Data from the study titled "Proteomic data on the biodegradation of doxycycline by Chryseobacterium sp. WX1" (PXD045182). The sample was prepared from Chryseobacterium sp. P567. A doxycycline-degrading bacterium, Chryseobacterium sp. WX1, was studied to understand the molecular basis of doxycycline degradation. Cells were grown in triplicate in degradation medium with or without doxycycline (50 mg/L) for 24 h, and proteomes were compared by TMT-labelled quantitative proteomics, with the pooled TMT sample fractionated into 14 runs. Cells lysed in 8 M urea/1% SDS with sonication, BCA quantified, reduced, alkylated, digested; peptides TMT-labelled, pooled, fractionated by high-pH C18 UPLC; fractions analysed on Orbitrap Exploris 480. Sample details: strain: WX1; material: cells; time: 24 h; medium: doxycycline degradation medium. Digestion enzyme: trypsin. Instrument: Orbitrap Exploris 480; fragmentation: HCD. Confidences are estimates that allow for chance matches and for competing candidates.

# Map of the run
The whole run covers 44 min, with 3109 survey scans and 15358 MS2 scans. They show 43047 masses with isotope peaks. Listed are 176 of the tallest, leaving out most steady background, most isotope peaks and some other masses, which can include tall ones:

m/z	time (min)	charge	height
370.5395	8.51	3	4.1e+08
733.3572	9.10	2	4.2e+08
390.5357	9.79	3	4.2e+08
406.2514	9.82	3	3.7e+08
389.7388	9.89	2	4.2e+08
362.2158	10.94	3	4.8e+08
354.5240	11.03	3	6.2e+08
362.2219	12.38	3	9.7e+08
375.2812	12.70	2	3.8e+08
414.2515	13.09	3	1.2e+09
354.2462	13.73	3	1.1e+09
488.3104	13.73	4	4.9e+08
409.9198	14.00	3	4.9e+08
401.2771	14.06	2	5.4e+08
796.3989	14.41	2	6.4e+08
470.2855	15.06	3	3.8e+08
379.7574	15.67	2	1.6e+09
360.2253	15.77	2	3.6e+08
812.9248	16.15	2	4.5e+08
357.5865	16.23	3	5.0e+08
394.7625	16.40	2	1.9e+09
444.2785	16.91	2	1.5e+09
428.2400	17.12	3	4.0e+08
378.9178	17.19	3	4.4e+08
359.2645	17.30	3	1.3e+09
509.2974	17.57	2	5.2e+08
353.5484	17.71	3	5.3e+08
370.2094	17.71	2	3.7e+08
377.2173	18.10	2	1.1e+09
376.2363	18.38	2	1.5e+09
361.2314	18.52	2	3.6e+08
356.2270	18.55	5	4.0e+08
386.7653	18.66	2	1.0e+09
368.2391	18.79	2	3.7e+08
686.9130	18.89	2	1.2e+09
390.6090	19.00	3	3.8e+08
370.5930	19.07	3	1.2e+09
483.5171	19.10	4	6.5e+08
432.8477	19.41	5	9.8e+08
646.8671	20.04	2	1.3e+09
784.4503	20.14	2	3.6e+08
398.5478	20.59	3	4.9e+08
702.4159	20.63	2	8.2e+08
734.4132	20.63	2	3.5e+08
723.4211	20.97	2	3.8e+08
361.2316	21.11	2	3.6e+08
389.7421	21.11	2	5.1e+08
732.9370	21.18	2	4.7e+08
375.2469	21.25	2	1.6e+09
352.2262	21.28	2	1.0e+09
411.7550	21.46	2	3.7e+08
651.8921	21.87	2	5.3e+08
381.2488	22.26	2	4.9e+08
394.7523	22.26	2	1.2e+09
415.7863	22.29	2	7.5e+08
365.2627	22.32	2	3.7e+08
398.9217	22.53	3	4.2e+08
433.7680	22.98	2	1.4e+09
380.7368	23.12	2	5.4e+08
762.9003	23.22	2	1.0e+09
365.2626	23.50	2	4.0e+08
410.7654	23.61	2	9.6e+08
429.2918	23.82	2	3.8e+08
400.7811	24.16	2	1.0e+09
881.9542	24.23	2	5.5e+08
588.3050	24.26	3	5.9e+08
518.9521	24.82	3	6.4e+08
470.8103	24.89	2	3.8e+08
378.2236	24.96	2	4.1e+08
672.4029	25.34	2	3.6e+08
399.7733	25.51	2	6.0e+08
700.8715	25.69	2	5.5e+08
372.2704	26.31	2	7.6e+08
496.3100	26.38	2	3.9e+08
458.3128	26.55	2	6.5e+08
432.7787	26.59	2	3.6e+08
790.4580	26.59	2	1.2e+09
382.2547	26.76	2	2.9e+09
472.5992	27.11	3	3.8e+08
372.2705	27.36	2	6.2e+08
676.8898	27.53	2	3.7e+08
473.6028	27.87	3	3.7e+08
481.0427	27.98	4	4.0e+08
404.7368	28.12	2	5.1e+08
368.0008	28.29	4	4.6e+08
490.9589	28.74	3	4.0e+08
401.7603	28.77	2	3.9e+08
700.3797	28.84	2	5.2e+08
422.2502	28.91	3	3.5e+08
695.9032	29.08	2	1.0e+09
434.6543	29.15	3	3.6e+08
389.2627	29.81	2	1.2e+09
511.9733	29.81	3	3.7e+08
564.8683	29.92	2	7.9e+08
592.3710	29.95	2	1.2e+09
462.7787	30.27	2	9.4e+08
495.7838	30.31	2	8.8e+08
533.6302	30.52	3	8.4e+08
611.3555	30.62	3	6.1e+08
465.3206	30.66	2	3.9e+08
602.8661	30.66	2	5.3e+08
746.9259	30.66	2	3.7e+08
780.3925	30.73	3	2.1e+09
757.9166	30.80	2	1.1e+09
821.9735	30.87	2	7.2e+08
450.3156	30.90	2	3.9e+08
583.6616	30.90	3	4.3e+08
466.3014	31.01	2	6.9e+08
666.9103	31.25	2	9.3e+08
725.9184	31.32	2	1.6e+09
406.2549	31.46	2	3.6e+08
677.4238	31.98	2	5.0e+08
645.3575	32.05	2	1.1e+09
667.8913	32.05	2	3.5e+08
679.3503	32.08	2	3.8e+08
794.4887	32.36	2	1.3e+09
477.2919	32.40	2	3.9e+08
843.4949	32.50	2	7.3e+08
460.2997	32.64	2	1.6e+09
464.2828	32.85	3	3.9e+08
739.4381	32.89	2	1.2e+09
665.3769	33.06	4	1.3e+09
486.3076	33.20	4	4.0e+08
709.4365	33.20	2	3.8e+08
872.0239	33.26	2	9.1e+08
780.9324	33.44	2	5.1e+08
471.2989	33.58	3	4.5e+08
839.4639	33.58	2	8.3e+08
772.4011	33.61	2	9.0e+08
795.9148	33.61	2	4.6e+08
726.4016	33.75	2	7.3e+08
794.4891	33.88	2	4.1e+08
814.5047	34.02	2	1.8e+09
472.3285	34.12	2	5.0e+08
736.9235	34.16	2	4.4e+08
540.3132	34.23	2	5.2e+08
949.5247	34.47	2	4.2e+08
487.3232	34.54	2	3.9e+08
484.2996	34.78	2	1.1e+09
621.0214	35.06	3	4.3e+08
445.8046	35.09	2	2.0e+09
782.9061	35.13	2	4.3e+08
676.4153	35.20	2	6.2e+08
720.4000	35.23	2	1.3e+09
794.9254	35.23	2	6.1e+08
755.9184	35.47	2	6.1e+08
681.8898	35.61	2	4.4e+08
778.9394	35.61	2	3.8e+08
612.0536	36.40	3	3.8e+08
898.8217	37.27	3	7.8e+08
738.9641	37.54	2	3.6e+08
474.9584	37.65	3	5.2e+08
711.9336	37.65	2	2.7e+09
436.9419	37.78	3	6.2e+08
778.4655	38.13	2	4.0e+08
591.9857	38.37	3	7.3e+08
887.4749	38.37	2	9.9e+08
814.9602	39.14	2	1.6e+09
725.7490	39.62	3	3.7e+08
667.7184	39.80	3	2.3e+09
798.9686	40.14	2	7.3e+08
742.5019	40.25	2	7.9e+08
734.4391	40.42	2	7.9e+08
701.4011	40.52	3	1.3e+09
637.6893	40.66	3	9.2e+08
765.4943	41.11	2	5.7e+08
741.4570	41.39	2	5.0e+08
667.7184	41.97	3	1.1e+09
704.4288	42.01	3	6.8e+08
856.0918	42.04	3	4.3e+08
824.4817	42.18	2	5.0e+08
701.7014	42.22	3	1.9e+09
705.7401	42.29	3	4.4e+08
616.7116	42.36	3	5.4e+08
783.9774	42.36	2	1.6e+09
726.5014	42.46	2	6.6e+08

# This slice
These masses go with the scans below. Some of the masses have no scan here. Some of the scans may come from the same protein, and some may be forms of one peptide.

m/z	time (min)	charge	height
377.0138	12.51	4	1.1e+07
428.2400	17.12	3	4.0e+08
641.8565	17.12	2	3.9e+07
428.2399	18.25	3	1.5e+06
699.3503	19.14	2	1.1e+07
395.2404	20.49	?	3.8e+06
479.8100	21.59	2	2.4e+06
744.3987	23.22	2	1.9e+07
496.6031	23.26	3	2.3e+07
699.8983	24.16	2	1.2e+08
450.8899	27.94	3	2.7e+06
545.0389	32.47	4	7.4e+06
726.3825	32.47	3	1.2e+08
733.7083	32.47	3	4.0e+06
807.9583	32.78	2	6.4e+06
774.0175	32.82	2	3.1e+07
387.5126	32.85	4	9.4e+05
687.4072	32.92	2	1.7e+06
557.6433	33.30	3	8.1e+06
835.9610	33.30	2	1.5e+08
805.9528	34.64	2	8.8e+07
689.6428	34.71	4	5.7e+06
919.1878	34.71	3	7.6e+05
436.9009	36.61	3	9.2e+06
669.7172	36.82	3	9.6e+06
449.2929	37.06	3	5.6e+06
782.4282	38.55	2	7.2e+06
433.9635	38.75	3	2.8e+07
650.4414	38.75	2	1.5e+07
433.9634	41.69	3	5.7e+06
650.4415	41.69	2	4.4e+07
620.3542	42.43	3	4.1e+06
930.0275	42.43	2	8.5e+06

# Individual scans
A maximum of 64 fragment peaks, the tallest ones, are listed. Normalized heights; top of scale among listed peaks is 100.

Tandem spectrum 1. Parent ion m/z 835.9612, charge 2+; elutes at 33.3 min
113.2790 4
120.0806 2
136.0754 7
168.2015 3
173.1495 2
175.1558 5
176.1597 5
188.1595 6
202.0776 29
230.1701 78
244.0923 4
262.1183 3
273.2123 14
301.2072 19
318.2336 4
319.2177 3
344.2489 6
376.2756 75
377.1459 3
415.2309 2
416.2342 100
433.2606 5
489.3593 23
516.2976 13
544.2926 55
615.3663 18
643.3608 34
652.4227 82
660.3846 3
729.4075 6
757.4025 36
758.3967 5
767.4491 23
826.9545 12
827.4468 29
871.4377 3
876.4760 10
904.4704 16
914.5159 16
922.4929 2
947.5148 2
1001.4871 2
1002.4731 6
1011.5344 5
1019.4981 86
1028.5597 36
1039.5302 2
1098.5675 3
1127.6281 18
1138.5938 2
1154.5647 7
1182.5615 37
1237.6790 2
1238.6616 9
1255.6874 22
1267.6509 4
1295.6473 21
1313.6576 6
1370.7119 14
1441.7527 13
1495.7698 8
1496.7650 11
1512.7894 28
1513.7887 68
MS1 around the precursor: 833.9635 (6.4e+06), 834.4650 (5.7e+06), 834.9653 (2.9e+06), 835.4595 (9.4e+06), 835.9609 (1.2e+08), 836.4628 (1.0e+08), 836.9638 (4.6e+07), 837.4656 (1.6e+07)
Matched peaks: y1 +K[TMT6plex] = 376.2756, y2 +I = 489.3593, y3 +Y = 652.4227, y4 +D = 767.4491, y5 +F = 914.5159, y6 +N = 1028.5597, y7 +V = 1127.6281, y8 +Q = 1255.6874, y9 +D = 1370.7119, b1 +[TMT6plex]-A = 301.2072, b2 +D = 416.2342, b3 +Q = 544.2926, b4 +V = 643.3608, b5 +N = 757.4025, b6 +F = 904.4704, b7 +D = 1019.4981, b8 +Y = 1182.5615, b9 +I = 1295.6473, y6-NH3 = 1011.5344, y8-H2O = 1237.6790, y8-NH3 = 1238.6616, b7-H2O = 1001.4871, b7-NH3 = 1002.4731, a1 = 273.2123, a3 = 516.2976, a4 = 615.3663, a5 = 729.4075, a6 = 876.4760, a8 = 1154.5647, a9 = 1267.6509, precursor-H2O^2+ = 826.9545, precursor-NH3^2+ = 827.4468, DQ internal = 244.0923, NF internal = 262.1183, NFD internal = 377.1459, Imm-F = 120.0806, Imm-Y = 136.0754, intact tag = 230.1701
Rank 1: [TMT6plex]-ADQVNFDYIK[TMT6plex]
Confidence: near certain
Also possible: none
Source protein: UDP-N-acetylglucosamine 1-carboxyvinyltransferase (murA, A0A411DK22, Chryseobacterium indologenes)

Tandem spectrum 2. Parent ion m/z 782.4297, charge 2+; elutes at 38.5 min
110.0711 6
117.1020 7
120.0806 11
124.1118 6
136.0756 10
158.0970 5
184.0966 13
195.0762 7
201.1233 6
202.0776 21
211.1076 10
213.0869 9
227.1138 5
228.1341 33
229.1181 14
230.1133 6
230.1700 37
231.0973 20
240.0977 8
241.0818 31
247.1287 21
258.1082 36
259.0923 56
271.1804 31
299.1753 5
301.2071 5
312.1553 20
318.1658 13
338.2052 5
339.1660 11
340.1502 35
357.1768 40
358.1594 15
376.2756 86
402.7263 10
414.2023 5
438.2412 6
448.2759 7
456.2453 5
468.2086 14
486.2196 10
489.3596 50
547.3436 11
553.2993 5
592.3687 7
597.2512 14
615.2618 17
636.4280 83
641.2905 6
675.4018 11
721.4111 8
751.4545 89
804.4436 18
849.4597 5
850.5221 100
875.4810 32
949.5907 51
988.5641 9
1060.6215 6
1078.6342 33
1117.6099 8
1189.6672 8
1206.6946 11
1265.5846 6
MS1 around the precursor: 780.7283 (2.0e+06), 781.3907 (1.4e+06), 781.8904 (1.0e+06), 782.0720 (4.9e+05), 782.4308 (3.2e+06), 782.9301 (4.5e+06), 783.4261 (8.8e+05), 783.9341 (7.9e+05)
Matched peaks: y1 +K[TMT6plex] = 376.2756, y2 +L = 489.3596, y3 +F = 636.4280, y4 +D = 751.4545, y5 +V = 850.5221, y6 +V = 949.5907, y7 +E = 1078.6342, y8 +Q = 1206.6946, b2 +EE = 259.0923, b3 +V = 358.1594, b4 +Q = 486.2196, b5 +E = 615.2618, y7-H2O = 1060.6215, y8-NH3 = 1189.6672, b2-H2O = 241.0818, b3-H2O = 340.1502, b4-H2O = 468.2086, b5-H2O = 597.2512, a2 = 231.0973, EV-CO internal = 201.1233, EV-H2O internal = 211.1076, VQ internal = 228.1341, EV internal = 229.1181, QE-CO internal = 230.1133, QE-H2O internal = 240.0977, QE internal = 258.1082, EVQ-H2O internal = 339.1660, EVQ internal = 357.1768, VQEV internal = 456.2453, Imm-F = 120.0806, intact tag = 230.1700
Rank 1: EEVQEVVDFLK[TMT6plex]
Confidence: near certain
Also possible: none
Source protein: ATP-dependent zinc metalloprotease FtsH (hflB, A0A411DRB5, Chryseobacterium indologenes)

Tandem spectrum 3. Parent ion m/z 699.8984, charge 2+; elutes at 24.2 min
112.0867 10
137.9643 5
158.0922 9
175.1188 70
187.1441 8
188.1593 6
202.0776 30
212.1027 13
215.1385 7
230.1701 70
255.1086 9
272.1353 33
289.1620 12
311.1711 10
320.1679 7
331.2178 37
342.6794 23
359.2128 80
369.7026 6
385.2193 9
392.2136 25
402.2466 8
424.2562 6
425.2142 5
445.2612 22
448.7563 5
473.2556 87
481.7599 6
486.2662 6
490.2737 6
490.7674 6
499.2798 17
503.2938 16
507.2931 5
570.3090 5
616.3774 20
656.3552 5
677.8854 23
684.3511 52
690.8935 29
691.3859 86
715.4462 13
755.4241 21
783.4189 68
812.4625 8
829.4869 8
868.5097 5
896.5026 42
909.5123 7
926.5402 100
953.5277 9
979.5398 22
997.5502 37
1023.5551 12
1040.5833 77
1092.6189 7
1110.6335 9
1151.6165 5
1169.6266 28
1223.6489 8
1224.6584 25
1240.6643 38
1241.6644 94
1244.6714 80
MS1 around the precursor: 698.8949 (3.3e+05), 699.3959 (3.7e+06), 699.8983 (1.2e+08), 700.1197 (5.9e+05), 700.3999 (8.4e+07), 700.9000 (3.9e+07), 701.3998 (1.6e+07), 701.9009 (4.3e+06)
Matched peaks: y1 +R = 175.1188, y2 +N = 289.1620, y3 +I = 402.2466, y4 +T = 503.2938, y5 +L = 616.3774, y6 +V = 715.4462, y7 +N = 829.4869, y8 +P = 926.5402, y9 +N = 1040.5833, b1 +[TMT6plex]-E = 359.2128, b2 +N = 473.2556, b3 +P = 570.3090, b4 +N = 684.3511, b5 +V = 783.4189, b6 +L = 896.5026, b7 +T = 997.5502, b8 +I = 1110.6335, y1-NH3 = 158.0922, y2-NH3 = 272.1353, y3-NH3 = 385.2193, y4-NH3 = 486.2662, y7-NH3 = 812.4625, y8-NH3 = 909.5123, y9-NH3 = 1023.5551, b7-H2O = 979.5398, b8-H2O = 1092.6189, a1 = 331.2178, a2 = 445.2612, a4 = 656.3552, a5 = 755.4241, a6 = 868.5097, precursor-H2O^2+ = 690.8935, precursor-NH3^2+ = 691.3859, LT-CO internal = 187.1441, NP internal = 212.1027, LT internal = 215.1385, PNV internal = 311.1711, PNVL internal = 424.2562, NPNV internal = 425.2142, Imm-R-NH3 = 112.0867, intact tag = 230.1701
Rank 1: [TMT6plex]-ENPNVLTINR
Confidence: near certain
Also possible: none
Source protein: Beta sliding clamp (dnaN, A0A1Z3W2L5, Chryseobacterium indologenes)

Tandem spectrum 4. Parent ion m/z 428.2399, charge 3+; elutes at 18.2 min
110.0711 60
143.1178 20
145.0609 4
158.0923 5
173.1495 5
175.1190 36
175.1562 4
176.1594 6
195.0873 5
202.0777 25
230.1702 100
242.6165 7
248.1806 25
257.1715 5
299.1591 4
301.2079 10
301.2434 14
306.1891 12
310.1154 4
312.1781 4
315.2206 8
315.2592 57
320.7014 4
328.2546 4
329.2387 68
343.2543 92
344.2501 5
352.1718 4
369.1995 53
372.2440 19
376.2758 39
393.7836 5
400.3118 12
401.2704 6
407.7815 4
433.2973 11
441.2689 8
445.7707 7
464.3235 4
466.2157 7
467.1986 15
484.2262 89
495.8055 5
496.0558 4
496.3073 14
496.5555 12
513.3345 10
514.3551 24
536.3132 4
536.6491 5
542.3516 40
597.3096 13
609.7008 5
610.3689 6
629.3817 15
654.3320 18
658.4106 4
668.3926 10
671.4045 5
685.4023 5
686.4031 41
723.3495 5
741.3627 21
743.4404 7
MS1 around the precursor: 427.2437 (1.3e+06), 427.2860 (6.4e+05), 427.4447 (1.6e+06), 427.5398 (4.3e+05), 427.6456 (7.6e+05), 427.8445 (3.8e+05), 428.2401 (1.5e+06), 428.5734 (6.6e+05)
Matched peaks: y1 +R = 175.1190, y2 +H = 312.1781, y3 +G = 369.1995, y4 +N[Deamidated] = 484.2262, y4^2+ = 242.6165, y5 +L = 597.3096, y5^2+ = 299.1591, y6 +G = 654.3320, y7 +S = 741.3627, b1 +[TMT6plex]-A = 301.2079, b2 +A = 372.2440, b4 +GI = 542.3516, b5 +S = 629.3817, b6 +G = 686.4031, y1-NH3 = 158.0923, y3-NH3 = 352.1718, y4-H2O = 466.2157, y4-NH3 = 467.1986, y7-H2O = 723.3495, b6-H2O = 668.3926, a2 = 344.2501, a3 = 401.2704, a4 = 514.3551, a6 = 658.4106, SG internal = 145.0609, GH internal = 195.0873, N[Deamidated]GH internal = 310.1154, Imm-H = 110.0711, intact tag = 230.1702
Rank 1: [TMT6plex]-AAGISGLN[Deamidated]GHR
Confidence: near certain
Also possible: none
Source protein: Phosphoserine aminotransferase (serC, A0A0N0ZVB0, Chryseobacterium indologenes)

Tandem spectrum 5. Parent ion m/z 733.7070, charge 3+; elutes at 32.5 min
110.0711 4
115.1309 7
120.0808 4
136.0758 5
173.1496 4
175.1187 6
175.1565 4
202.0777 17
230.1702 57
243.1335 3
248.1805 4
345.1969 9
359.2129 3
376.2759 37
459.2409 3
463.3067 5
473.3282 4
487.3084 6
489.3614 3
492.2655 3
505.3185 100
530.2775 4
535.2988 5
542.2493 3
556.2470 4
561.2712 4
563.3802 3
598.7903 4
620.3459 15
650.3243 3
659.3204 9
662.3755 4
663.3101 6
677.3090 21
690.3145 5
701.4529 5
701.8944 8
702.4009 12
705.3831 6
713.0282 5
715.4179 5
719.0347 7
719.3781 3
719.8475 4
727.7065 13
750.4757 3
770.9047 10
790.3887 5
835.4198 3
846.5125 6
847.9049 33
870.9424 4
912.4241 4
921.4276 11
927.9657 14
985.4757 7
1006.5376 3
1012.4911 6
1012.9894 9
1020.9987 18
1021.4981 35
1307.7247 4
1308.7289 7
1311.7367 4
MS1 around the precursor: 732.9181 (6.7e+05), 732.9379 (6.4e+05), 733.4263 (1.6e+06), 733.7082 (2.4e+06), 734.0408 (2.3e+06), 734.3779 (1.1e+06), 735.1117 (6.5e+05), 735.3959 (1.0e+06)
Matched peaks: y1 +K[TMT6plex] = 376.2759, y2 +E = 505.3185, y3 +D = 620.3459, y5 +IL = 846.5125, y12^2+ = 770.9047, y13^2+ +E = 835.4198, y14^2+ +A = 870.9424, y15^2+ +N = 927.9657, b1 +[TMT6plex]-D = 345.1969, b2 +N = 459.2409, b3 +A = 530.2775, b4 +E = 659.3204, y2-H2O = 487.3084, y4-H2O = 715.4179, precursor-H2O^3+ = 727.7065, intact tag = 230.1702
Rank 1: [TMT6plex]-DNAEGTGSQLEILDEK[TMT6plex] plus a sodium ion in place of a proton (+21.982 Da), site not determined
Confidence: very likely
Also possible: none
Source protein: Beta sliding clamp (dnaN, A0A1Z3W2L5, Chryseobacterium indologenes)

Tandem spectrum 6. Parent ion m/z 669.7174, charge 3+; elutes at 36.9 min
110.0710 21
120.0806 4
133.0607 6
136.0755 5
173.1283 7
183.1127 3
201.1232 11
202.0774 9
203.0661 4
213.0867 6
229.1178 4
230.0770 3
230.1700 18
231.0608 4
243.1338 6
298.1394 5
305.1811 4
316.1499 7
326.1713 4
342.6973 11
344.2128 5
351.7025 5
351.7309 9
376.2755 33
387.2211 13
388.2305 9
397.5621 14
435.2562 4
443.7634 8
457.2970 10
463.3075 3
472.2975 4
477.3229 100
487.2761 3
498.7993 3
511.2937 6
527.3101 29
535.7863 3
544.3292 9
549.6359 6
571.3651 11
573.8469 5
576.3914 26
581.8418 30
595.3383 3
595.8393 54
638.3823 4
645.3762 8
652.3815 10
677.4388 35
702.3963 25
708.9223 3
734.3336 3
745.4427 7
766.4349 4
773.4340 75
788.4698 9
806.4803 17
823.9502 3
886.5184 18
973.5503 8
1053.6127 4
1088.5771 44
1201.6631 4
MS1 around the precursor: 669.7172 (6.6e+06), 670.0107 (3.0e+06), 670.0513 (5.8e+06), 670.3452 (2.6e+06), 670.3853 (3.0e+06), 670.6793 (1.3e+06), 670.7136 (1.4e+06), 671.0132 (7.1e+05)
Matched peaks: y1 +K[TMT6plex] = 376.2755, y2 +T = 477.3229, y3 +V = 576.3914, y4 +T = 677.4388, y5 +E = 806.4803, b1 +[TMT6plex]-N = 344.2128, b2 +I = 457.2970, b3 +S = 544.3292, b4 +T = 645.3762, b5 +G = 702.3963, b6 +A = 773.4340, b7 +L = 886.5184, b8 +S = 973.5503, b9 +D = 1088.5771, b10 +L = 1201.6631, y5-H2O = 788.4698, y14-NH3^2+ = 823.9502, a6 = 745.4427, IS-CO internal = 173.1283, IS-H2O internal = 183.1127, IS internal = 201.1232, SD internal = 203.0661, DL internal = 229.1178, LE internal = 243.1338, LSD-H2O internal = 298.1394, LSD internal = 316.1499, intact tag = 230.1700
Rank 1: [TMT6plex]-NISTGALSDLETVTK[TMT6plex]
Confidence: near certain
Also possible: none
Source protein: ATP-dependent zinc metalloprotease FtsH (hflB, A0A411DRB5, Chryseobacterium indologenes)

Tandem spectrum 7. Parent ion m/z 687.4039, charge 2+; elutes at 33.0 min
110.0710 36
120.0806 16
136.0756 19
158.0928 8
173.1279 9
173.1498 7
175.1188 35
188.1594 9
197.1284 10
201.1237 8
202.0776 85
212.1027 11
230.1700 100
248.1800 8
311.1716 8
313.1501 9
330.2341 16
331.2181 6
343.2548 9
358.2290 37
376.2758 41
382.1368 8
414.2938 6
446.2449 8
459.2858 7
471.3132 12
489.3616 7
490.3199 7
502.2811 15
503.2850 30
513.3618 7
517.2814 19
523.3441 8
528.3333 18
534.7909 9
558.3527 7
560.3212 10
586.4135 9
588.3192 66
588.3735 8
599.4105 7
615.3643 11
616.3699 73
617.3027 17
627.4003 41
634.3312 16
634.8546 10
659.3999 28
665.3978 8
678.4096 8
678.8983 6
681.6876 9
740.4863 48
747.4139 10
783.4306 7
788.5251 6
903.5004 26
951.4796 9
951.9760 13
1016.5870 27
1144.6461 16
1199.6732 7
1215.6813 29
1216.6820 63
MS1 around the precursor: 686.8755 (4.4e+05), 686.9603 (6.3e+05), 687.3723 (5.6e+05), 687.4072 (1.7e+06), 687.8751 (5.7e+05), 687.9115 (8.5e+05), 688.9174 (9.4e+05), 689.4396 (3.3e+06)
Matched peaks: y1 +R = 175.1188, y5 = 634.3312, y6 +I = 747.4139, y8 +GV = 903.5004, y9 +L = 1016.5870, b1 +[TMT6plex]-Q = 358.2290, b2 +L = 471.3132, b3 +G = 528.3333, b4 +V = 627.4003, b5 +I = 740.4863, y1-NH3 = 158.0928, y5-NH3 = 617.3027, a1 = 330.2341, a4 = 599.4105, precursor-H2O^2+ = 678.4096, precursor-NH3^2+ = 678.8983, PNT internal = 313.1501, Imm-F = 120.0806, intact tag = 230.1700
Rank 1: [TMT6plex]-QLGVIPNTFR
Confidence: very likely
Also possible: none
Source protein: UDP-N-acetylglucosamine 1-carboxyvinyltransferase (murA, A0A411DK22, Chryseobacterium indologenes)

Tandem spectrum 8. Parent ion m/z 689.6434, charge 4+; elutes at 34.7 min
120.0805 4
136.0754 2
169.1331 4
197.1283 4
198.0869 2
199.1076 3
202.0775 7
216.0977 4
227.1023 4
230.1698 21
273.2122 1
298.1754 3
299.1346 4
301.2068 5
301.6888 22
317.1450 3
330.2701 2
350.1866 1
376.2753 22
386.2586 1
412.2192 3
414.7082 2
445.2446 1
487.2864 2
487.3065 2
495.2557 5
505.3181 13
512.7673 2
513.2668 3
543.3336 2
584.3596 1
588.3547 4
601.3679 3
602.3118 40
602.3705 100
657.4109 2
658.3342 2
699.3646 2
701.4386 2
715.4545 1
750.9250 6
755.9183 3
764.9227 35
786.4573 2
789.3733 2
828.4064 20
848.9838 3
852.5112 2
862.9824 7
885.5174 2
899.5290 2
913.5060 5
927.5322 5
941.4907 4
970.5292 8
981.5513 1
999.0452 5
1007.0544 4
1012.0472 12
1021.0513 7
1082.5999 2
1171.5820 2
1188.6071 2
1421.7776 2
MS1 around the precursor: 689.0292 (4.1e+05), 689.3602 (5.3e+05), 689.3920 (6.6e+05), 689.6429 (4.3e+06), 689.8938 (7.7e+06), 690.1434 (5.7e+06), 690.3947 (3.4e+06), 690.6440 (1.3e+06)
Matched peaks: y1 +K[TMT6plex] = 376.2753, y2 +E = 505.3181, y3 +P = 602.3705, y3^2+ = 301.6888, y4 +I = 715.4545, b1 +[TMT6plex]-A = 301.2068, b2 +W = 487.2864, b3 +D = 602.3118, b4 +P = 699.3646, b5 +E = 828.4064, b6 +L = 941.4907, b8 +TE = 1171.5820, b9^2+ +K[TMT6plex] = 764.9227, b11^2+ +PV = 862.9824, b12^2+ +T = 913.5060, b13^2+ +N = 970.5292, b14^2+ +T = 1021.0513, y2-H2O = 487.3065, y3-H2O = 584.3596, b9-H2O^2+ = 755.9183, b14-H2O^2+ = 1012.0472, a1 = 273.2122, PV-CO internal = 169.1331, PV internal = 197.1283, TN-H2O internal = 198.0869, PE-CO internal = 199.1076, TN internal = 216.0977, PE internal = 227.1023, PVT internal = 298.1754, TNT-H2O internal = 299.1346, TNT internal = 317.1450, PVTN internal = 412.2192, PVTNT internal = 513.2668, TEK[TMT6plex] internal = 588.3547, LTEK[TMT6plex] internal = 701.4386, PELTEK[TMT6plex] internal = 927.5322, intact tag = 230.1698
Rank 1: [TMT6plex]-AWDPELTEK[TMT6plex]PVTNTIPEK[TMT6plex]
Confidence: near certain
Also possible: none
Source protein: ATP-dependent zinc metalloprotease FtsH (hflB, A0A411DRB5, Chryseobacterium indologenes)

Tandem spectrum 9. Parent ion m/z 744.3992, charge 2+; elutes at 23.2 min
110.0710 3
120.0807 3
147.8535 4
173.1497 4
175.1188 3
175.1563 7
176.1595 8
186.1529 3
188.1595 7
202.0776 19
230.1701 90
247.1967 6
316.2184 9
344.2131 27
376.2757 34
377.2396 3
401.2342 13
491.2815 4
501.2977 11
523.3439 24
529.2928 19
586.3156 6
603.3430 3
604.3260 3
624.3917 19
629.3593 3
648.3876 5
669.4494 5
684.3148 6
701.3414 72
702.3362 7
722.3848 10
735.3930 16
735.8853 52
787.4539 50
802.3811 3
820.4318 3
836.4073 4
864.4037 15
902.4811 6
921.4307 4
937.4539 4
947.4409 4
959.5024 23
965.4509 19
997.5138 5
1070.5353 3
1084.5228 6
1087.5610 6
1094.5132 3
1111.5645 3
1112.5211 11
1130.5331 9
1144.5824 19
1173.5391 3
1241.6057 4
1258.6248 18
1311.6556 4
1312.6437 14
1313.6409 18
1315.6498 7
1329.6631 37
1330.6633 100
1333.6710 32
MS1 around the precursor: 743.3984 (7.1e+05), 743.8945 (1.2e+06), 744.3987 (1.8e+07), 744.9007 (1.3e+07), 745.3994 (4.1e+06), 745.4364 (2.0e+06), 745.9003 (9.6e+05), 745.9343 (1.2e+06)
Matched peaks: y1 +K[TMT6plex] = 376.2757, y2 +F = 523.3439, y3 +T = 624.3917, y4 +Y = 787.4539, y5 +D = 902.4811, y6 +G = 959.5024, y7 +Q = 1087.5610, y8 +G = 1144.5824, b1 +[TMT6plex]-N = 344.2131, b2 +G = 401.2342, b3 +Q = 529.2928, b4 +G = 586.3156, b5 +D = 701.3414, b6 +Y = 864.4037, b7 +T = 965.4509, b8 +F = 1112.5211, y7-NH3 = 1070.5353, b5-NH3 = 684.3148, b7-H2O = 947.4409, b8-H2O = 1094.5132, a1 = 316.2184, a3 = 501.2977, a6 = 836.4073, a7 = 937.4539, a8 = 1084.5228, precursor-H2O^2+ = 735.3930, precursor-NH3^2+ = 735.8853, Imm-F = 120.0807, intact tag = 230.1701
Rank 1: [TMT6plex]-NGQGDYTFK[TMT6plex]
Confidence: near certain
Also possible: none
Source protein: UDP-N-acetylglucosamine 1-carboxyvinyltransferase (murA, A0A411DK22, Chryseobacterium indologenes)

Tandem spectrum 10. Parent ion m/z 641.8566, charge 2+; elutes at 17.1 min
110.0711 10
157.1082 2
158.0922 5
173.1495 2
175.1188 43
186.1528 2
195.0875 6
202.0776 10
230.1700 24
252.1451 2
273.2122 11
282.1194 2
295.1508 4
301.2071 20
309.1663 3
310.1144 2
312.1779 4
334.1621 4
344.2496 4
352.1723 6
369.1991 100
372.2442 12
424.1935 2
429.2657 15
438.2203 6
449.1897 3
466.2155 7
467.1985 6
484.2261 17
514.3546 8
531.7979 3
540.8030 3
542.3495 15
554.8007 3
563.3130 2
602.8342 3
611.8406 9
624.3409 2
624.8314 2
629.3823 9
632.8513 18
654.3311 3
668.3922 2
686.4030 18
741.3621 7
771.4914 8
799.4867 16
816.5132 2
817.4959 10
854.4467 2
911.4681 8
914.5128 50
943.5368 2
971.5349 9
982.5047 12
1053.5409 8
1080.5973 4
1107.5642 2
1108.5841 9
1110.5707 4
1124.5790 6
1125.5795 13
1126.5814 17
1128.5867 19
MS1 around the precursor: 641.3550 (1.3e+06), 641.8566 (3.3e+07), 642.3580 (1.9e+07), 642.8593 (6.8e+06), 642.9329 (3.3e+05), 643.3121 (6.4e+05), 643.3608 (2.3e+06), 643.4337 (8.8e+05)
Same neutral mass as scan 4, at another charge. The peaks in common include that scan's b5, b6, y1, y2, y3, y4, y6 and y7.
Matched peaks: y1 +R = 175.1188, y2 +H = 312.1779, y3 +G = 369.1991, y4 +N[Deamidated] = 484.2261, y6 +GL = 654.3311, y7 +S = 741.3621, y8 +I = 854.4467, y9 +G = 911.4681, y10 +A = 982.5047, b1 +[TMT6plex]-A = 301.2071, b2 +A = 372.2442, b3 +G = 429.2657, b4 +I = 542.3495, b5 +S = 629.3823, b6 +G = 686.4030, b7 +L = 799.4867, b8 +N[Deamidated] = 914.5128, b9 +G = 971.5349, b10 +H = 1108.5841, b10^2+ = 554.8007, y1-H2O = 157.1082, y1-NH3 = 158.0922, y2-NH3 = 295.1508, y3-NH3 = 352.1723, y4-H2O = 466.2155, y4-NH3 = 467.1985, b6-H2O = 668.3922, a1 = 273.2122, a2 = 344.2496, a4 = 514.3546, a7 = 771.4914, a9 = 943.5368, a10 = 1080.5973, precursor-H2O^2+ = 632.8513, GH internal = 195.0875, N[Deamidated]GH internal = 310.1144, Imm-H = 110.0711, intact tag = 230.1700
Rank 1: [TMT6plex]-AAGISGLN[Deamidated]GHR
Confidence: near certain
Also possible: none
Source protein: Phosphoserine aminotransferase (serC, A0A0N0ZVB0, Chryseobacterium indologenes)

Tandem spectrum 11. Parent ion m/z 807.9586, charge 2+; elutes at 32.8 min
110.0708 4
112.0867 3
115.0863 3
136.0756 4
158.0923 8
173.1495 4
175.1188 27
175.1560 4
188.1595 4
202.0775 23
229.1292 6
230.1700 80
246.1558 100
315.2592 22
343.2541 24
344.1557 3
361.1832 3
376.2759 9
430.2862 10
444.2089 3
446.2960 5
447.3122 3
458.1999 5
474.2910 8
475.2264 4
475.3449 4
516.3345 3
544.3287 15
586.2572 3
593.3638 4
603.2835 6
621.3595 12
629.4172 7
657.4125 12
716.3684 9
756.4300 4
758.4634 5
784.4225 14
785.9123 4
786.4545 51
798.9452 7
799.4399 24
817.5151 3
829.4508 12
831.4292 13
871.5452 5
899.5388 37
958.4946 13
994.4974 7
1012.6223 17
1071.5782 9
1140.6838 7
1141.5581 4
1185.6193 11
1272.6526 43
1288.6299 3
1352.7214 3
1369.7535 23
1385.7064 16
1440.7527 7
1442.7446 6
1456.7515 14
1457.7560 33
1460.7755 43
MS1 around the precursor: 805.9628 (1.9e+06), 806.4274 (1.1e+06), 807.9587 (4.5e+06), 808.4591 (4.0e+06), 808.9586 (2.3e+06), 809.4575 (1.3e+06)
Matched peaks: y1 +R = 175.1188, y2 +A = 246.1558, y3 +D = 361.1832, y4 +N = 475.2264, y5 +Q = 603.2835, y6 +I = 716.3684, y7 +I = 829.4508, y8 +E = 958.4946, y9 +L = 1071.5782, y10 +N = 1185.6193, y11 +S = 1272.6526, b1 +[TMT6plex]-I = 343.2541, b2 +S = 430.2862, b3 +N = 544.3287, b4 +L = 657.4125, b5 +E = 786.4545, b6 +I = 899.5388, b7 +I = 1012.6223, b8 +Q = 1140.6838, b10 +ND = 1369.7535, y1-NH3 = 158.0923, y2-NH3 = 229.1292, y3-NH3 = 344.1557, y4-NH3 = 458.1999, y5-NH3 = 586.2572, b10-NH3 = 1352.7214, a1 = 315.2592, a3 = 516.3345, a4 = 629.4172, a5 = 758.4634, a6 = 871.5452, precursor-H2O^2+ = 798.9452, precursor-NH3^2+ = 799.4399, SNLE internal = 444.2089, Imm-R-NH3 = 112.0867, intact tag = 230.1700
Rank 1: [TMT6plex]-ISNLEIIQNDAR
Confidence: very likely
Also possible: none
Source protein: Gliding motility protein GldM (EG352_19755, A0AAD0Z2L6, Chryseobacterium indologenes)

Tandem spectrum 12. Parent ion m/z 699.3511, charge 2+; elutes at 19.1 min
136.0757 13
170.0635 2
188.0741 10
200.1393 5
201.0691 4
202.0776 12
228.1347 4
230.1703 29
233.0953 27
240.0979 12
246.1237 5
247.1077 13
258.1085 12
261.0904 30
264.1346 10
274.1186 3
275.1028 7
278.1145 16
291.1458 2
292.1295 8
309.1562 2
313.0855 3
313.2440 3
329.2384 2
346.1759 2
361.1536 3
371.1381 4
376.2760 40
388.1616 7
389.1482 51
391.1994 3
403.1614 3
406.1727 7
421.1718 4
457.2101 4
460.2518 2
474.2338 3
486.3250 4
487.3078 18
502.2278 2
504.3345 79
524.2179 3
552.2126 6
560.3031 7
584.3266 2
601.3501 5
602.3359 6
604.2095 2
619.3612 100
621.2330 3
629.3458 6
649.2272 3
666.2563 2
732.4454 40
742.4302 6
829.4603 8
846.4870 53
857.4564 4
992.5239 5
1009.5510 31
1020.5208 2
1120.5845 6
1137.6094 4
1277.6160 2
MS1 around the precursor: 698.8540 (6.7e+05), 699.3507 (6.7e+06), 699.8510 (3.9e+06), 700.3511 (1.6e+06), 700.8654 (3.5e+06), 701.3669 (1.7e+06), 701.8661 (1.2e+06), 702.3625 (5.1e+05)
Matched peaks: none made
Rank 1: none found

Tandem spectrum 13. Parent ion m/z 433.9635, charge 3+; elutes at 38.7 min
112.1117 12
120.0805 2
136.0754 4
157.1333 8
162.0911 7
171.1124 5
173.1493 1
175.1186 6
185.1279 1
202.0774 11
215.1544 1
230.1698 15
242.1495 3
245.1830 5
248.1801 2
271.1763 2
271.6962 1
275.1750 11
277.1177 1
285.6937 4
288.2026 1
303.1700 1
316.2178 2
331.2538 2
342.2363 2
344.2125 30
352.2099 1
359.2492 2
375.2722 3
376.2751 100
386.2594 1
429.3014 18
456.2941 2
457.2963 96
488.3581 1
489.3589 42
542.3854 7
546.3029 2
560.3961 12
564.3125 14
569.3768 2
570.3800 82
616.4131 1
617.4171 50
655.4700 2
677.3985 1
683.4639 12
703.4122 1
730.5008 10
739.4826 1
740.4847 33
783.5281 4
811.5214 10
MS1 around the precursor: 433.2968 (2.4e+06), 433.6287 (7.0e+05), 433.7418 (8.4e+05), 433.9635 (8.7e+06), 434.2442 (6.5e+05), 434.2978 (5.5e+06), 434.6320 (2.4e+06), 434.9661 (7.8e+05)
Matched peaks: y1 +K[TMT6plex] = 376.2751, y2 +I = 489.3589, y2^2+ = 245.1830, y3 +A = 560.3961, y4 +G = 617.4171, y5 +L = 730.5008, b1 +[TMT6plex]-N = 344.2125, b2 +L = 457.2963, b3 +L = 570.3800, b4 +L = 683.4639, b5 +G = 740.4847, b6 +A = 811.5214, y1-NH3 = 359.2492, a1 = 316.2178, a2 = 429.3014, a3 = 542.3854, a4 = 655.4700, a6 = 783.5281, AI-CO internal = 157.1333, LG internal = 171.1124, AI internal = 185.1279, LGA internal = 242.1495, intact tag = 230.1698
Rank 1: [TMT6plex]-NLLLGAIK[TMT6plex]
Confidence: near certain
Also possible: none
Source protein: Beta sliding clamp (dnaN, A0A1Z3W2L5, Chryseobacterium indologenes)

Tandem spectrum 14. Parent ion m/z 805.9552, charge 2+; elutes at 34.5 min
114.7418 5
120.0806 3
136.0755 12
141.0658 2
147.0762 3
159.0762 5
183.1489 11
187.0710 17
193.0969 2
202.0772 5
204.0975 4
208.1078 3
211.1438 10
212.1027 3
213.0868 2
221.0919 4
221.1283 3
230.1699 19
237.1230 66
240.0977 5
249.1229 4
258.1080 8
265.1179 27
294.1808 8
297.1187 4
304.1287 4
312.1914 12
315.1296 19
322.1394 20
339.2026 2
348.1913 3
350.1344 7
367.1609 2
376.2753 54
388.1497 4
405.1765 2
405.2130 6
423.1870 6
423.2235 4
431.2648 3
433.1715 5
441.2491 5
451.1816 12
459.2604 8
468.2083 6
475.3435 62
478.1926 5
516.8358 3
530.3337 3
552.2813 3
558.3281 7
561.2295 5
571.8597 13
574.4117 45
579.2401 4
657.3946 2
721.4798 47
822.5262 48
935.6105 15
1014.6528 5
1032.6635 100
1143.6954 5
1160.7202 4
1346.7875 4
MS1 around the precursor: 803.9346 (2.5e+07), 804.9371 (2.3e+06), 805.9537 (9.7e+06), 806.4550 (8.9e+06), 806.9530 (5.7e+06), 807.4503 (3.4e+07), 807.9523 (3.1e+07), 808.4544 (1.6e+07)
Matched peaks: y1 +K[TMT6plex] = 376.2753, y2 +V = 475.3435, y3 +V = 574.4117, y4 +F = 721.4798, y5 +T = 822.5262, y6 +L = 935.6105, y7 +P = 1032.6635, y7^2+ = 516.8358, y8 +Q = 1160.7202, y10 +GE = 1346.7875, b2 +TY = 265.1179, b3 +G = 322.1394, b4 +E = 451.1816, b5 +Q = 579.2401, y7-H2O = 1014.6528, y8-NH3 = 1143.6954, y8-H2O^2+ = 571.8597, b3-H2O = 304.1287, b4-H2O = 433.1715, b5-H2O = 561.2295, a2 = 237.1230, a4 = 423.1870, GE-CO internal = 159.0762, PL-CO internal = 183.1489, GE internal = 187.0710, YG-CO internal = 193.0969, PL internal = 211.1438, YG internal = 221.0919, TF-CO internal = 221.1283, EQ-H2O internal = 240.0977, TF internal = 249.1229, EQ internal = 258.1080, PLT-H2O internal = 294.1808, GEQ-H2O internal = 297.1187, PLT internal = 312.1914, GEQ internal = 315.1296, QPL internal = 339.2026, TFV internal = 348.1913, YGE internal = 350.1344, PLTF internal = 459.2604, YGEQ internal = 478.1926, PLTFV internal = 558.3281, PLTFVV internal = 657.3946, Imm-F = 120.0806, Imm-Y = 136.0755, intact tag = 230.1699
Rank 1: TYGEQPLTFVVK[TMT6plex]
Confidence: near certain
Also possible: none
Source protein: Beta sliding clamp (dnaN, A0A1Z3W2L5, Chryseobacterium indologenes)

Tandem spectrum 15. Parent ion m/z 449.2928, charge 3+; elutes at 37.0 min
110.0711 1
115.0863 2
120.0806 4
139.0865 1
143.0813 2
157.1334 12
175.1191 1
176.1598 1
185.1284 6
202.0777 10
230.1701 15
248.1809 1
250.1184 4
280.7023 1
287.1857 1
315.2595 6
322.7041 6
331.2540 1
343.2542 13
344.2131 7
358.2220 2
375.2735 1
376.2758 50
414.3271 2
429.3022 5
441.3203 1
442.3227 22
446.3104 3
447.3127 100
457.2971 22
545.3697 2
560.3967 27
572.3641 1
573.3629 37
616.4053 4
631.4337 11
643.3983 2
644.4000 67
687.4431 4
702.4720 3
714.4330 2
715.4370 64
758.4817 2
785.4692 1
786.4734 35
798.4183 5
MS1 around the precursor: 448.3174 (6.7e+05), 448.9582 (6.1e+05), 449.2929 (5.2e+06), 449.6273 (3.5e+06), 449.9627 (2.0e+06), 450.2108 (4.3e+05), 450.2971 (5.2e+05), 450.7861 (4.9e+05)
Matched peaks: y1 +K[TMT6plex] = 376.2758, y2 +A = 447.3127, y3 +L = 560.3967, y3^2+ = 280.7023, y4 +A = 631.4337, y5 +A = 702.4720, b1 +[TMT6plex]-I = 343.2542, b2 +V = 442.3227, b3 +M = 573.3629, b4 +A = 644.4000, b5 +A = 715.4370, b6 +A = 786.4734, y2-H2O = 429.3022, a1 = 315.2595, a2 = 414.3271, a3 = 545.3697, a4 = 616.4053, a5 = 687.4431, a6 = 758.4817, AA-CO internal = 115.0863, AA internal = 143.0813, AL-CO internal = 157.1334, AL internal = 185.1284, intact tag = 230.1701
Rank 1: [TMT6plex]-IVMAAALAK[TMT6plex]
Confidence: near certain
Also possible: none
Source protein: UDP-N-acetylglucosamine 1-carboxyvinyltransferase (murA, A0A411DK22, Chryseobacterium indologenes)

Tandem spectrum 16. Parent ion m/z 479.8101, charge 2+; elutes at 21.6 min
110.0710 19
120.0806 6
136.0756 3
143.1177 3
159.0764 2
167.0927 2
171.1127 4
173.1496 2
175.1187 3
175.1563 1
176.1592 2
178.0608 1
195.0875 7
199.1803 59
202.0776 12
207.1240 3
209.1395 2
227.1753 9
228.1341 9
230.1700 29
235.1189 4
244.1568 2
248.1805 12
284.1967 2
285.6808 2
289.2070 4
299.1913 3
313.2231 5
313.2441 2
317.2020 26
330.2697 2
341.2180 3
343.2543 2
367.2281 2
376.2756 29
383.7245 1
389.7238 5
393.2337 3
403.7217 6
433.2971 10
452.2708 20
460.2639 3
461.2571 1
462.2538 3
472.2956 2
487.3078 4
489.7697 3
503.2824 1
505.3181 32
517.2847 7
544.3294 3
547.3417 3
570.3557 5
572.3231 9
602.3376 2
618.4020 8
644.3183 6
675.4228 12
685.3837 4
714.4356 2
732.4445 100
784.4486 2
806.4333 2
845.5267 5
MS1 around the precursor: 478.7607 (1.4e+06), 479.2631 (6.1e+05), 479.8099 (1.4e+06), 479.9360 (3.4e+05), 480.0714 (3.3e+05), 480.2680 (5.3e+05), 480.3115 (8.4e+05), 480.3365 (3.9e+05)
Matched peaks: y1 +K[TMT6plex] = 376.2756, y2 +E = 505.3181, y3 +L = 618.4020, y4 +G = 675.4228, y5 +G = 732.4445, y6 +I = 845.5267, b2 +II = 227.1753, b3 +G = 284.1967, b4 +G = 341.2180, y2-H2O = 487.3078, y5-H2O = 714.4356, a2 = 199.1803, a4 = 313.2231, IG-CO internal = 143.1177, IG internal = 171.1127, IGG internal = 228.1341, intact tag = 230.1700
Rank 1: IIGGLEK[TMT6plex]
Confidence: near certain
Also possible: none
Source protein: ATP-dependent zinc metalloprotease FtsH (hflB, A0A411DRB5, Chryseobacterium indologenes)

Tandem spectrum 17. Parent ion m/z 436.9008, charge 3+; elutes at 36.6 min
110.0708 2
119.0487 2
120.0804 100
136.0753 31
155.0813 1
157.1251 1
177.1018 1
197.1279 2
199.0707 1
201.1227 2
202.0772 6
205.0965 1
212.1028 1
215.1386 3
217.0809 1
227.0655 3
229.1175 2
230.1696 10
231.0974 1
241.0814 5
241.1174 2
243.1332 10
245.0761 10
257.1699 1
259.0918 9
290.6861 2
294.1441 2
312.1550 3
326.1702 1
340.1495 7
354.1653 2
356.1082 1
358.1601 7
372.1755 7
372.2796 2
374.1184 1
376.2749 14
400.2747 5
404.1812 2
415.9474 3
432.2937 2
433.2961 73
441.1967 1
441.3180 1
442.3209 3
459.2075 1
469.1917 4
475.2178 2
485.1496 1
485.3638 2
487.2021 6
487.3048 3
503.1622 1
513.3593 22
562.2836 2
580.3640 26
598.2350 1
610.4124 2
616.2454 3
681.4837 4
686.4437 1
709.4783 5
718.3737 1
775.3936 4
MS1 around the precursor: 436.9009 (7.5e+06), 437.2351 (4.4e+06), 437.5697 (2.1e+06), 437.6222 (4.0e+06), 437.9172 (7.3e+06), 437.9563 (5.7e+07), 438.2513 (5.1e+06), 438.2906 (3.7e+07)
Matched peaks: y1 +K[TMT6plex] = 376.2749, y2 +G = 433.2961, y3 +F = 580.3640, y3^2+ = 290.6861, b2 +ED = 245.0761, b3 +L = 358.1601, b4 +E = 487.2021, b5 +E = 616.2454, b2-H2O = 227.0655, b3-H2O = 340.1495, b4-H2O = 469.1917, b5-H2O = 598.2350, a2 = 217.0809, a4 = 459.2075, FG-CO internal = 177.1018, DL-CO internal = 201.1227, FG internal = 205.0965, LE-CO internal = 215.1386, DL internal = 229.1175, EE-CO internal = 231.0974, EE-H2O internal = 241.0814, LE internal = 243.1332, EE internal = 259.0918, LEE-H2O internal = 354.1653, LEE internal = 372.1755, Imm-F = 120.0804, intact tag = 230.1696
Rank 1: EDLEEIFGK[TMT6plex]
Confidence: near certain
Also possible: none
Source protein: ATP-dependent zinc metalloprotease FtsH (hflB, A0A411DRB5, Chryseobacterium indologenes)

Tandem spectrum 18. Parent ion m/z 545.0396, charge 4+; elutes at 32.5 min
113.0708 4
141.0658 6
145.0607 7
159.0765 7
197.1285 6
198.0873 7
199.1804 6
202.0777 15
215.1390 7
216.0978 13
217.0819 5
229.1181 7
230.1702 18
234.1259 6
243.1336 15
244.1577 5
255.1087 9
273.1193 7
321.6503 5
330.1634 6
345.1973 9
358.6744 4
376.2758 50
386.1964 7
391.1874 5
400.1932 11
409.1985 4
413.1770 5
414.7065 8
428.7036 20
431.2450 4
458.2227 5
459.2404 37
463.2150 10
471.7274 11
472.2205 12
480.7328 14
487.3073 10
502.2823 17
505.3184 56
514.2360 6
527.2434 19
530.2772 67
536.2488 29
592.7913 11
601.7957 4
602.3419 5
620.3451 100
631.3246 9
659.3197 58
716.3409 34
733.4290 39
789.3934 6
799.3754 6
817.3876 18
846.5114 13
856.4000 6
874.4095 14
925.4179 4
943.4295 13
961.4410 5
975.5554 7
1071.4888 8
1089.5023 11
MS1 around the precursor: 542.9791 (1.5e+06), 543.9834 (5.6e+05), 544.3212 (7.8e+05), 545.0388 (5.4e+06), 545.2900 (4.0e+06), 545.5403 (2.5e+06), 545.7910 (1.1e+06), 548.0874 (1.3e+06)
Against scan 5, the neutral mass is about 21.97 Da lighter. Shared peaks include that scan's b1, b2, b3, b4, y1, y2, y3 and y5.
Matched peaks: y1 +K[TMT6plex] = 376.2758, y2 +E = 505.3184, y3 +D = 620.3451, y4 +L = 733.4290, y5 +I = 846.5114, y6 +E = 975.5554, b1 +[TMT6plex]-D = 345.1973, b2 +N = 459.2404, b3 +A = 530.2772, b4 +E = 659.3197, b5 +G = 716.3409, b6 +T = 817.3876, b7 +G = 874.4095, b8 +S = 961.4410, b9 +Q = 1089.5023, y2-H2O = 487.3073, y2-H2O^2+ = 244.1577, b6-H2O = 799.3754, b7-H2O = 856.4000, b8-H2O = 943.4295, b9-H2O = 1071.4888, a2 = 431.2450, a3 = 502.2823, a4 = 631.3246, a6 = 789.3934, GT-H2O internal = 141.0658, GS internal = 145.0607, GT internal = 159.0765, SQ-H2O internal = 198.0873, LE-CO internal = 215.1390, SQ internal = 216.0978, LD internal = 229.1181, LE internal = 243.1336, GSQ-H2O internal = 255.1087, GSQ internal = 273.1193, SQLE internal = 458.2227, intact tag = 230.1702
Rank 1: [TMT6plex]-DNAEGTGSQLEILDEK[TMT6plex]
Confidence: near certain
Also possible: none
Source protein: Beta sliding clamp (dnaN, A0A1Z3W2L5, Chryseobacterium indologenes)

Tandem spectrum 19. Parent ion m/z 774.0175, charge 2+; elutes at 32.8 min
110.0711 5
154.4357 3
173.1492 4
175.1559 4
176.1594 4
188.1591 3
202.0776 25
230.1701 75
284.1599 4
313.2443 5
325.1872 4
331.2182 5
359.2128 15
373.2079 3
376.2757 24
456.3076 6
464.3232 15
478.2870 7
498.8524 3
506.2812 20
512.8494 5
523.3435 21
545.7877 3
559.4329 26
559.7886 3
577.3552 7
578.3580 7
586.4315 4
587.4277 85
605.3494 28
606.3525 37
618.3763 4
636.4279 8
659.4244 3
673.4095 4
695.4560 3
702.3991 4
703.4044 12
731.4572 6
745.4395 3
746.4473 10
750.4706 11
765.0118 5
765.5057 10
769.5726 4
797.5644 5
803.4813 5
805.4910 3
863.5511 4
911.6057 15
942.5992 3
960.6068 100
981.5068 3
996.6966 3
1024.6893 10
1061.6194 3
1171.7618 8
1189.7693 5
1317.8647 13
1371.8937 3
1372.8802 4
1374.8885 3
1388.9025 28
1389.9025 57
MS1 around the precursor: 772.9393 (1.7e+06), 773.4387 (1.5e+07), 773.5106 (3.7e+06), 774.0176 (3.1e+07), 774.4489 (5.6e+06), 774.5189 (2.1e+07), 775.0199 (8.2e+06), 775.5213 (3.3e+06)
Matched peaks: y1 +K[TMT6plex] = 376.2757, y2 +F = 523.3435, y3 +I = 636.4279, y4 +N = 750.4706, y5 +L = 863.5511, y6 +P = 960.6068, b1 +[TMT6plex]-K[TMT6plex] = 587.4277, b3 +PL = 797.5644, b4 +N = 911.6057, b4^2+ = 456.3076, b5 +I = 1024.6893, b5^2+ = 512.8494, b6 +F = 1171.7618, a1 = 559.4329, a3 = 769.5726, a5 = 996.6966, precursor-H2O^2+ = 765.0118, precursor-NH3^2+ = 765.5057, PLN internal = 325.1872, intact tag = 230.1701
Rank 1: [TMT6plex]-K[TMT6plex]PLNIFK[TMT6plex]
Confidence: near certain
Also possible: none
Source protein: Beta sliding clamp (dnaN, A0A1Z3W2L5, Chryseobacterium indologenes)

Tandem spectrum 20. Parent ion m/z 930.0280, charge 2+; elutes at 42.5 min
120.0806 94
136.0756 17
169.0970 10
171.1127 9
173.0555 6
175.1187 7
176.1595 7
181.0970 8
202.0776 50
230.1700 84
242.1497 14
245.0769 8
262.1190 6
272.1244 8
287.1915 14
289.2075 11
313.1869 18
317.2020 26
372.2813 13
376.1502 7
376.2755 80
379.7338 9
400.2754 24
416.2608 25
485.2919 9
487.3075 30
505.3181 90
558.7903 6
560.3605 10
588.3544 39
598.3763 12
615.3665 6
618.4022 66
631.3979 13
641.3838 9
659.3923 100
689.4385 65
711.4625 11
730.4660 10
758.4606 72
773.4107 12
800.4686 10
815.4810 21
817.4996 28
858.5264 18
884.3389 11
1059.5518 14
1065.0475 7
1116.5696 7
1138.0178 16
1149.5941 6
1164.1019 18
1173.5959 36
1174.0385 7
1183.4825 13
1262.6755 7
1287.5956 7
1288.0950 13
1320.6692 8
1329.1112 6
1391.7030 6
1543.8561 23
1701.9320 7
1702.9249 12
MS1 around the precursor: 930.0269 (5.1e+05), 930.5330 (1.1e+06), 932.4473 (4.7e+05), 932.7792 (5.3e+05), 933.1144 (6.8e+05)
Matched peaks: y1 +R = 175.1187, y4 +AIG = 416.2608, y7 +EID = 773.4107, b1 +[TMT6plex]-S = 317.2020, b3 +PA = 485.2919, b4 +I = 598.3763, b5 +I = 711.4625, b6 +F = 858.5264, a1 = 289.2075, Imm-F = 120.0806, intact tag = 230.1700
Rank 1: [TMT6plex]-SPAIIFIDEIDAIGR
Confidence: near certain
Also possible: none
Source protein: ATP-dependent zinc metalloprotease FtsH (hflB, A0A411DRB5, Chryseobacterium indologenes)

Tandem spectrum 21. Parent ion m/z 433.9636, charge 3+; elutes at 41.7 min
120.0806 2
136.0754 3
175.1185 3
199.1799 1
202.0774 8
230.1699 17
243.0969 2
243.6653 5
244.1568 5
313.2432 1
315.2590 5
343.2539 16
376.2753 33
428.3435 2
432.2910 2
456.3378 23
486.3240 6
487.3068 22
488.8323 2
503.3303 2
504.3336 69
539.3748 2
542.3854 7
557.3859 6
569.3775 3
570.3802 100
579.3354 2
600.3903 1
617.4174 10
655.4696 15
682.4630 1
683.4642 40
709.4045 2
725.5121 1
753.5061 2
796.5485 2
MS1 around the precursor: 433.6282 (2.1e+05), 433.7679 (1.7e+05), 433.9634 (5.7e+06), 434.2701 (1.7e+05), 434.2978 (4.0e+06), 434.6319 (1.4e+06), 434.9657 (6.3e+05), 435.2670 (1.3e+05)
Matched peaks: y1 +K[TMT6plex] = 376.2753, y2 +Q = 504.3336, y3 +L = 617.4174, b1 +[TMT6plex]-L = 343.2539, b2 +L = 456.3378, b3 +N = 570.3802, b4 +L = 683.4642, b5 +L = 796.5485, y2-H2O = 486.3240, y2-NH3 = 487.3068, y2-NH3^2+ = 244.1568, y3-NH3 = 600.3903, a1 = 315.2590, a2 = 428.3435, a3 = 542.3854, a4 = 655.4696, intact tag = 230.1699
Rank 1: [TMT6plex]-LLNLLQK[TMT6plex]
Confidence: near certain
Also possible: none
Source protein: Crp/Fnr family transcriptional regulator (EU348_08715, A0A411DLK3, Chryseobacterium indologenes)

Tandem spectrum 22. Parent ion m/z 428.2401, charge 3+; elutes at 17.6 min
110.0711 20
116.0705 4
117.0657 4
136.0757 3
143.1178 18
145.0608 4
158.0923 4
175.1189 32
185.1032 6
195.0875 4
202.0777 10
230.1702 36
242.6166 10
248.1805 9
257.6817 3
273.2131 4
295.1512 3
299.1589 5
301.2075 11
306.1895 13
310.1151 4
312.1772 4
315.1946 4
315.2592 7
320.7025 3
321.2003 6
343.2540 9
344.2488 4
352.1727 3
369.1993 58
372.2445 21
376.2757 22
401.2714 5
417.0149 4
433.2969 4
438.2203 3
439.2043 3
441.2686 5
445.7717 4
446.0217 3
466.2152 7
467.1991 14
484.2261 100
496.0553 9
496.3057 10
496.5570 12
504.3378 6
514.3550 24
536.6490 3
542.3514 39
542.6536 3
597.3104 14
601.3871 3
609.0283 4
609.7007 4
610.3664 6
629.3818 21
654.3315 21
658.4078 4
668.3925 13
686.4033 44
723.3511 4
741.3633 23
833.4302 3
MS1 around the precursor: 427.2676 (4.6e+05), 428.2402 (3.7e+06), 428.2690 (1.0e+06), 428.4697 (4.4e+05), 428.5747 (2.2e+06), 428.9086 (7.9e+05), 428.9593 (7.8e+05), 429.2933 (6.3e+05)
Same neutral mass as scan 10, at another charge. Shared peaks include that scan's b5, b6, y1, y2, y3, y4, y6 and y7.
Matched peaks: y1 +R = 175.1189, y2 +H = 312.1772, y3 +G = 369.1993, y3^2+ = 185.1032, y4 +N[Deamidated] = 484.2261, y4^2+ = 242.6166, y5 +L = 597.3104, y5^2+ = 299.1589, y6 +G = 654.3315, y7 +S = 741.3633, b1 +[TMT6plex]-A = 301.2075, b2 +A = 372.2445, b4 +GI = 542.3514, b5 +S = 629.3818, b6 +G = 686.4033, y1-NH3 = 158.0923, y2-NH3 = 295.1512, y3-NH3 = 352.1727, y4-H2O = 466.2152, y4-NH3 = 467.1991, y7-H2O = 723.3511, b6-H2O = 668.3925, a1 = 273.2131, a2 = 344.2488, a3 = 401.2714, a4 = 514.3550, a5 = 601.3871, a6 = 658.4078, SG-CO internal = 117.0657, SG internal = 145.0608, GH internal = 195.0875, N[Deamidated]GH internal = 310.1151, Imm-H = 110.0711, intact tag = 230.1702
Rank 1: [TMT6plex]-AAGISGLN[Deamidated]GHR
Confidence: near certain
Also possible: none
Source protein: Phosphoserine aminotransferase (serC, A0A0N0ZVB0, Chryseobacterium indologenes)

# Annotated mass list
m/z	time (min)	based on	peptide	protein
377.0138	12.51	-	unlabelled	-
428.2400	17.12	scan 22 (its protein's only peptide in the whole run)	[TMT6plex]-AAGISGLN[Deamidated]GHR	serC (rests on one peptide)
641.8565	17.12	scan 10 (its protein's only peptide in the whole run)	[TMT6plex]-AAGISGLN[Deamidated]GHR	serC (rests on one peptide)
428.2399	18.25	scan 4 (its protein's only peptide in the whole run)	[TMT6plex]-AAGISGLN[Deamidated]GHR	serC (rests on one peptide)
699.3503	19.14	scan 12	unlabelled	-
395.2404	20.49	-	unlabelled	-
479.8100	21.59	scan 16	IIGGLEK[TMT6plex]	hflB
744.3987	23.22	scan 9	[TMT6plex]-NGQGDYTFK[TMT6plex]	murA
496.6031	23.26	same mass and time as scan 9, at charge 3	[TMT6plex]-NGQGDYTFK[TMT6plex]	murA
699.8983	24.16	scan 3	[TMT6plex]-ENPNVLTINR	dnaN
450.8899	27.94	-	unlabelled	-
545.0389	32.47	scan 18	[TMT6plex]-DNAEGTGSQLEILDEK[TMT6plex]	dnaN
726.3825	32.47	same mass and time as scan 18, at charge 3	[TMT6plex]-DNAEGTGSQLEILDEK[TMT6plex]	dnaN
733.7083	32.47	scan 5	[TMT6plex]-DNAEGTGSQLEILDEK[TMT6plex] with a sodium ion in place of a proton (+21.982 Da) (unlocalised)	dnaN
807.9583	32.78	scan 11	[TMT6plex]-ISNLEIIQNDAR	Gliding motility protein GldM (A0AAD0Z2L6)
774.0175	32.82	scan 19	[TMT6plex]-K[TMT6plex]PLNIFK[TMT6plex]	dnaN
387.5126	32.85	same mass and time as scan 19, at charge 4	[TMT6plex]-K[TMT6plex]PLNIFK[TMT6plex]	dnaN
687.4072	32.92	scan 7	[TMT6plex]-QLGVIPNTFR	murA
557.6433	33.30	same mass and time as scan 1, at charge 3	[TMT6plex]-ADQVNFDYIK[TMT6plex]	murA
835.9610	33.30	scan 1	[TMT6plex]-ADQVNFDYIK[TMT6plex]	murA
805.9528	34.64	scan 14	TYGEQPLTFVVK[TMT6plex]	dnaN
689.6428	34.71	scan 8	[TMT6plex]-AWDPELTEK[TMT6plex]PVTNTIPEK[TMT6plex]	hflB
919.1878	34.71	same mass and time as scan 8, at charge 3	[TMT6plex]-AWDPELTEK[TMT6plex]PVTNTIPEK[TMT6plex]	hflB
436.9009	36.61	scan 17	EDLEEIFGK[TMT6plex]	hflB
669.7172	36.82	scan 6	[TMT6plex]-NISTGALSDLETVTK[TMT6plex]	hflB
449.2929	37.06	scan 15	[TMT6plex]-IVMAAALAK[TMT6plex]	murA
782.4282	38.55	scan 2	EEVQEVVDFLK[TMT6plex]	hflB
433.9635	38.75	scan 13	[TMT6plex]-NLLLGAIK[TMT6plex]	dnaN
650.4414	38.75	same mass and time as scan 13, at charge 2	[TMT6plex]-NLLLGAIK[TMT6plex]	dnaN
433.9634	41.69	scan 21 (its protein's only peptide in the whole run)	[TMT6plex]-LLNLLQK[TMT6plex]	Crp/Fnr family transcriptional regulator (A0A411DLK3) (rests on one peptide)
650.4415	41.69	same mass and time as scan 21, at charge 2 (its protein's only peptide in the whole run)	[TMT6plex]-LLNLLQK[TMT6plex]	Crp/Fnr family transcriptional regulator (A0A411DLK3) (rests on one peptide)
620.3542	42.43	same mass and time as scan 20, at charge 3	[TMT6plex]-SPAIIFIDEIDAIGR	hflB
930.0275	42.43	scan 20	[TMT6plex]-SPAIIFIDEIDAIGR	hflB

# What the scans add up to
- Scans 1, 7, 9 and 15: 4 peptides of UDP-N-acetylglucosamine 1-carboxyvinyltransferase (murA, A0A411DK22, Chryseobacterium indologenes). These scans cover residues 68-86, 177-185 and 266-275 of its 435 residues.
- Scans 2, 6, 8, 16, 17 and 20: 6 peptides of ATP-dependent zinc metalloprotease FtsH (hflB, A0A411DRB5, Chryseobacterium indologenes). These scans cover residues 198-208, 280-294, 429-435, 518-532, 617-625 and 627-644 of its 673 residues.
- Scans 3, 5, 13, 14, 18 and 19: 5 peptides of Beta sliding clamp (dnaN, A0A1Z3W2L5, Chryseobacterium indologenes). These scans cover residues 80-107, 202-208 and 255-272 of its 376 residues.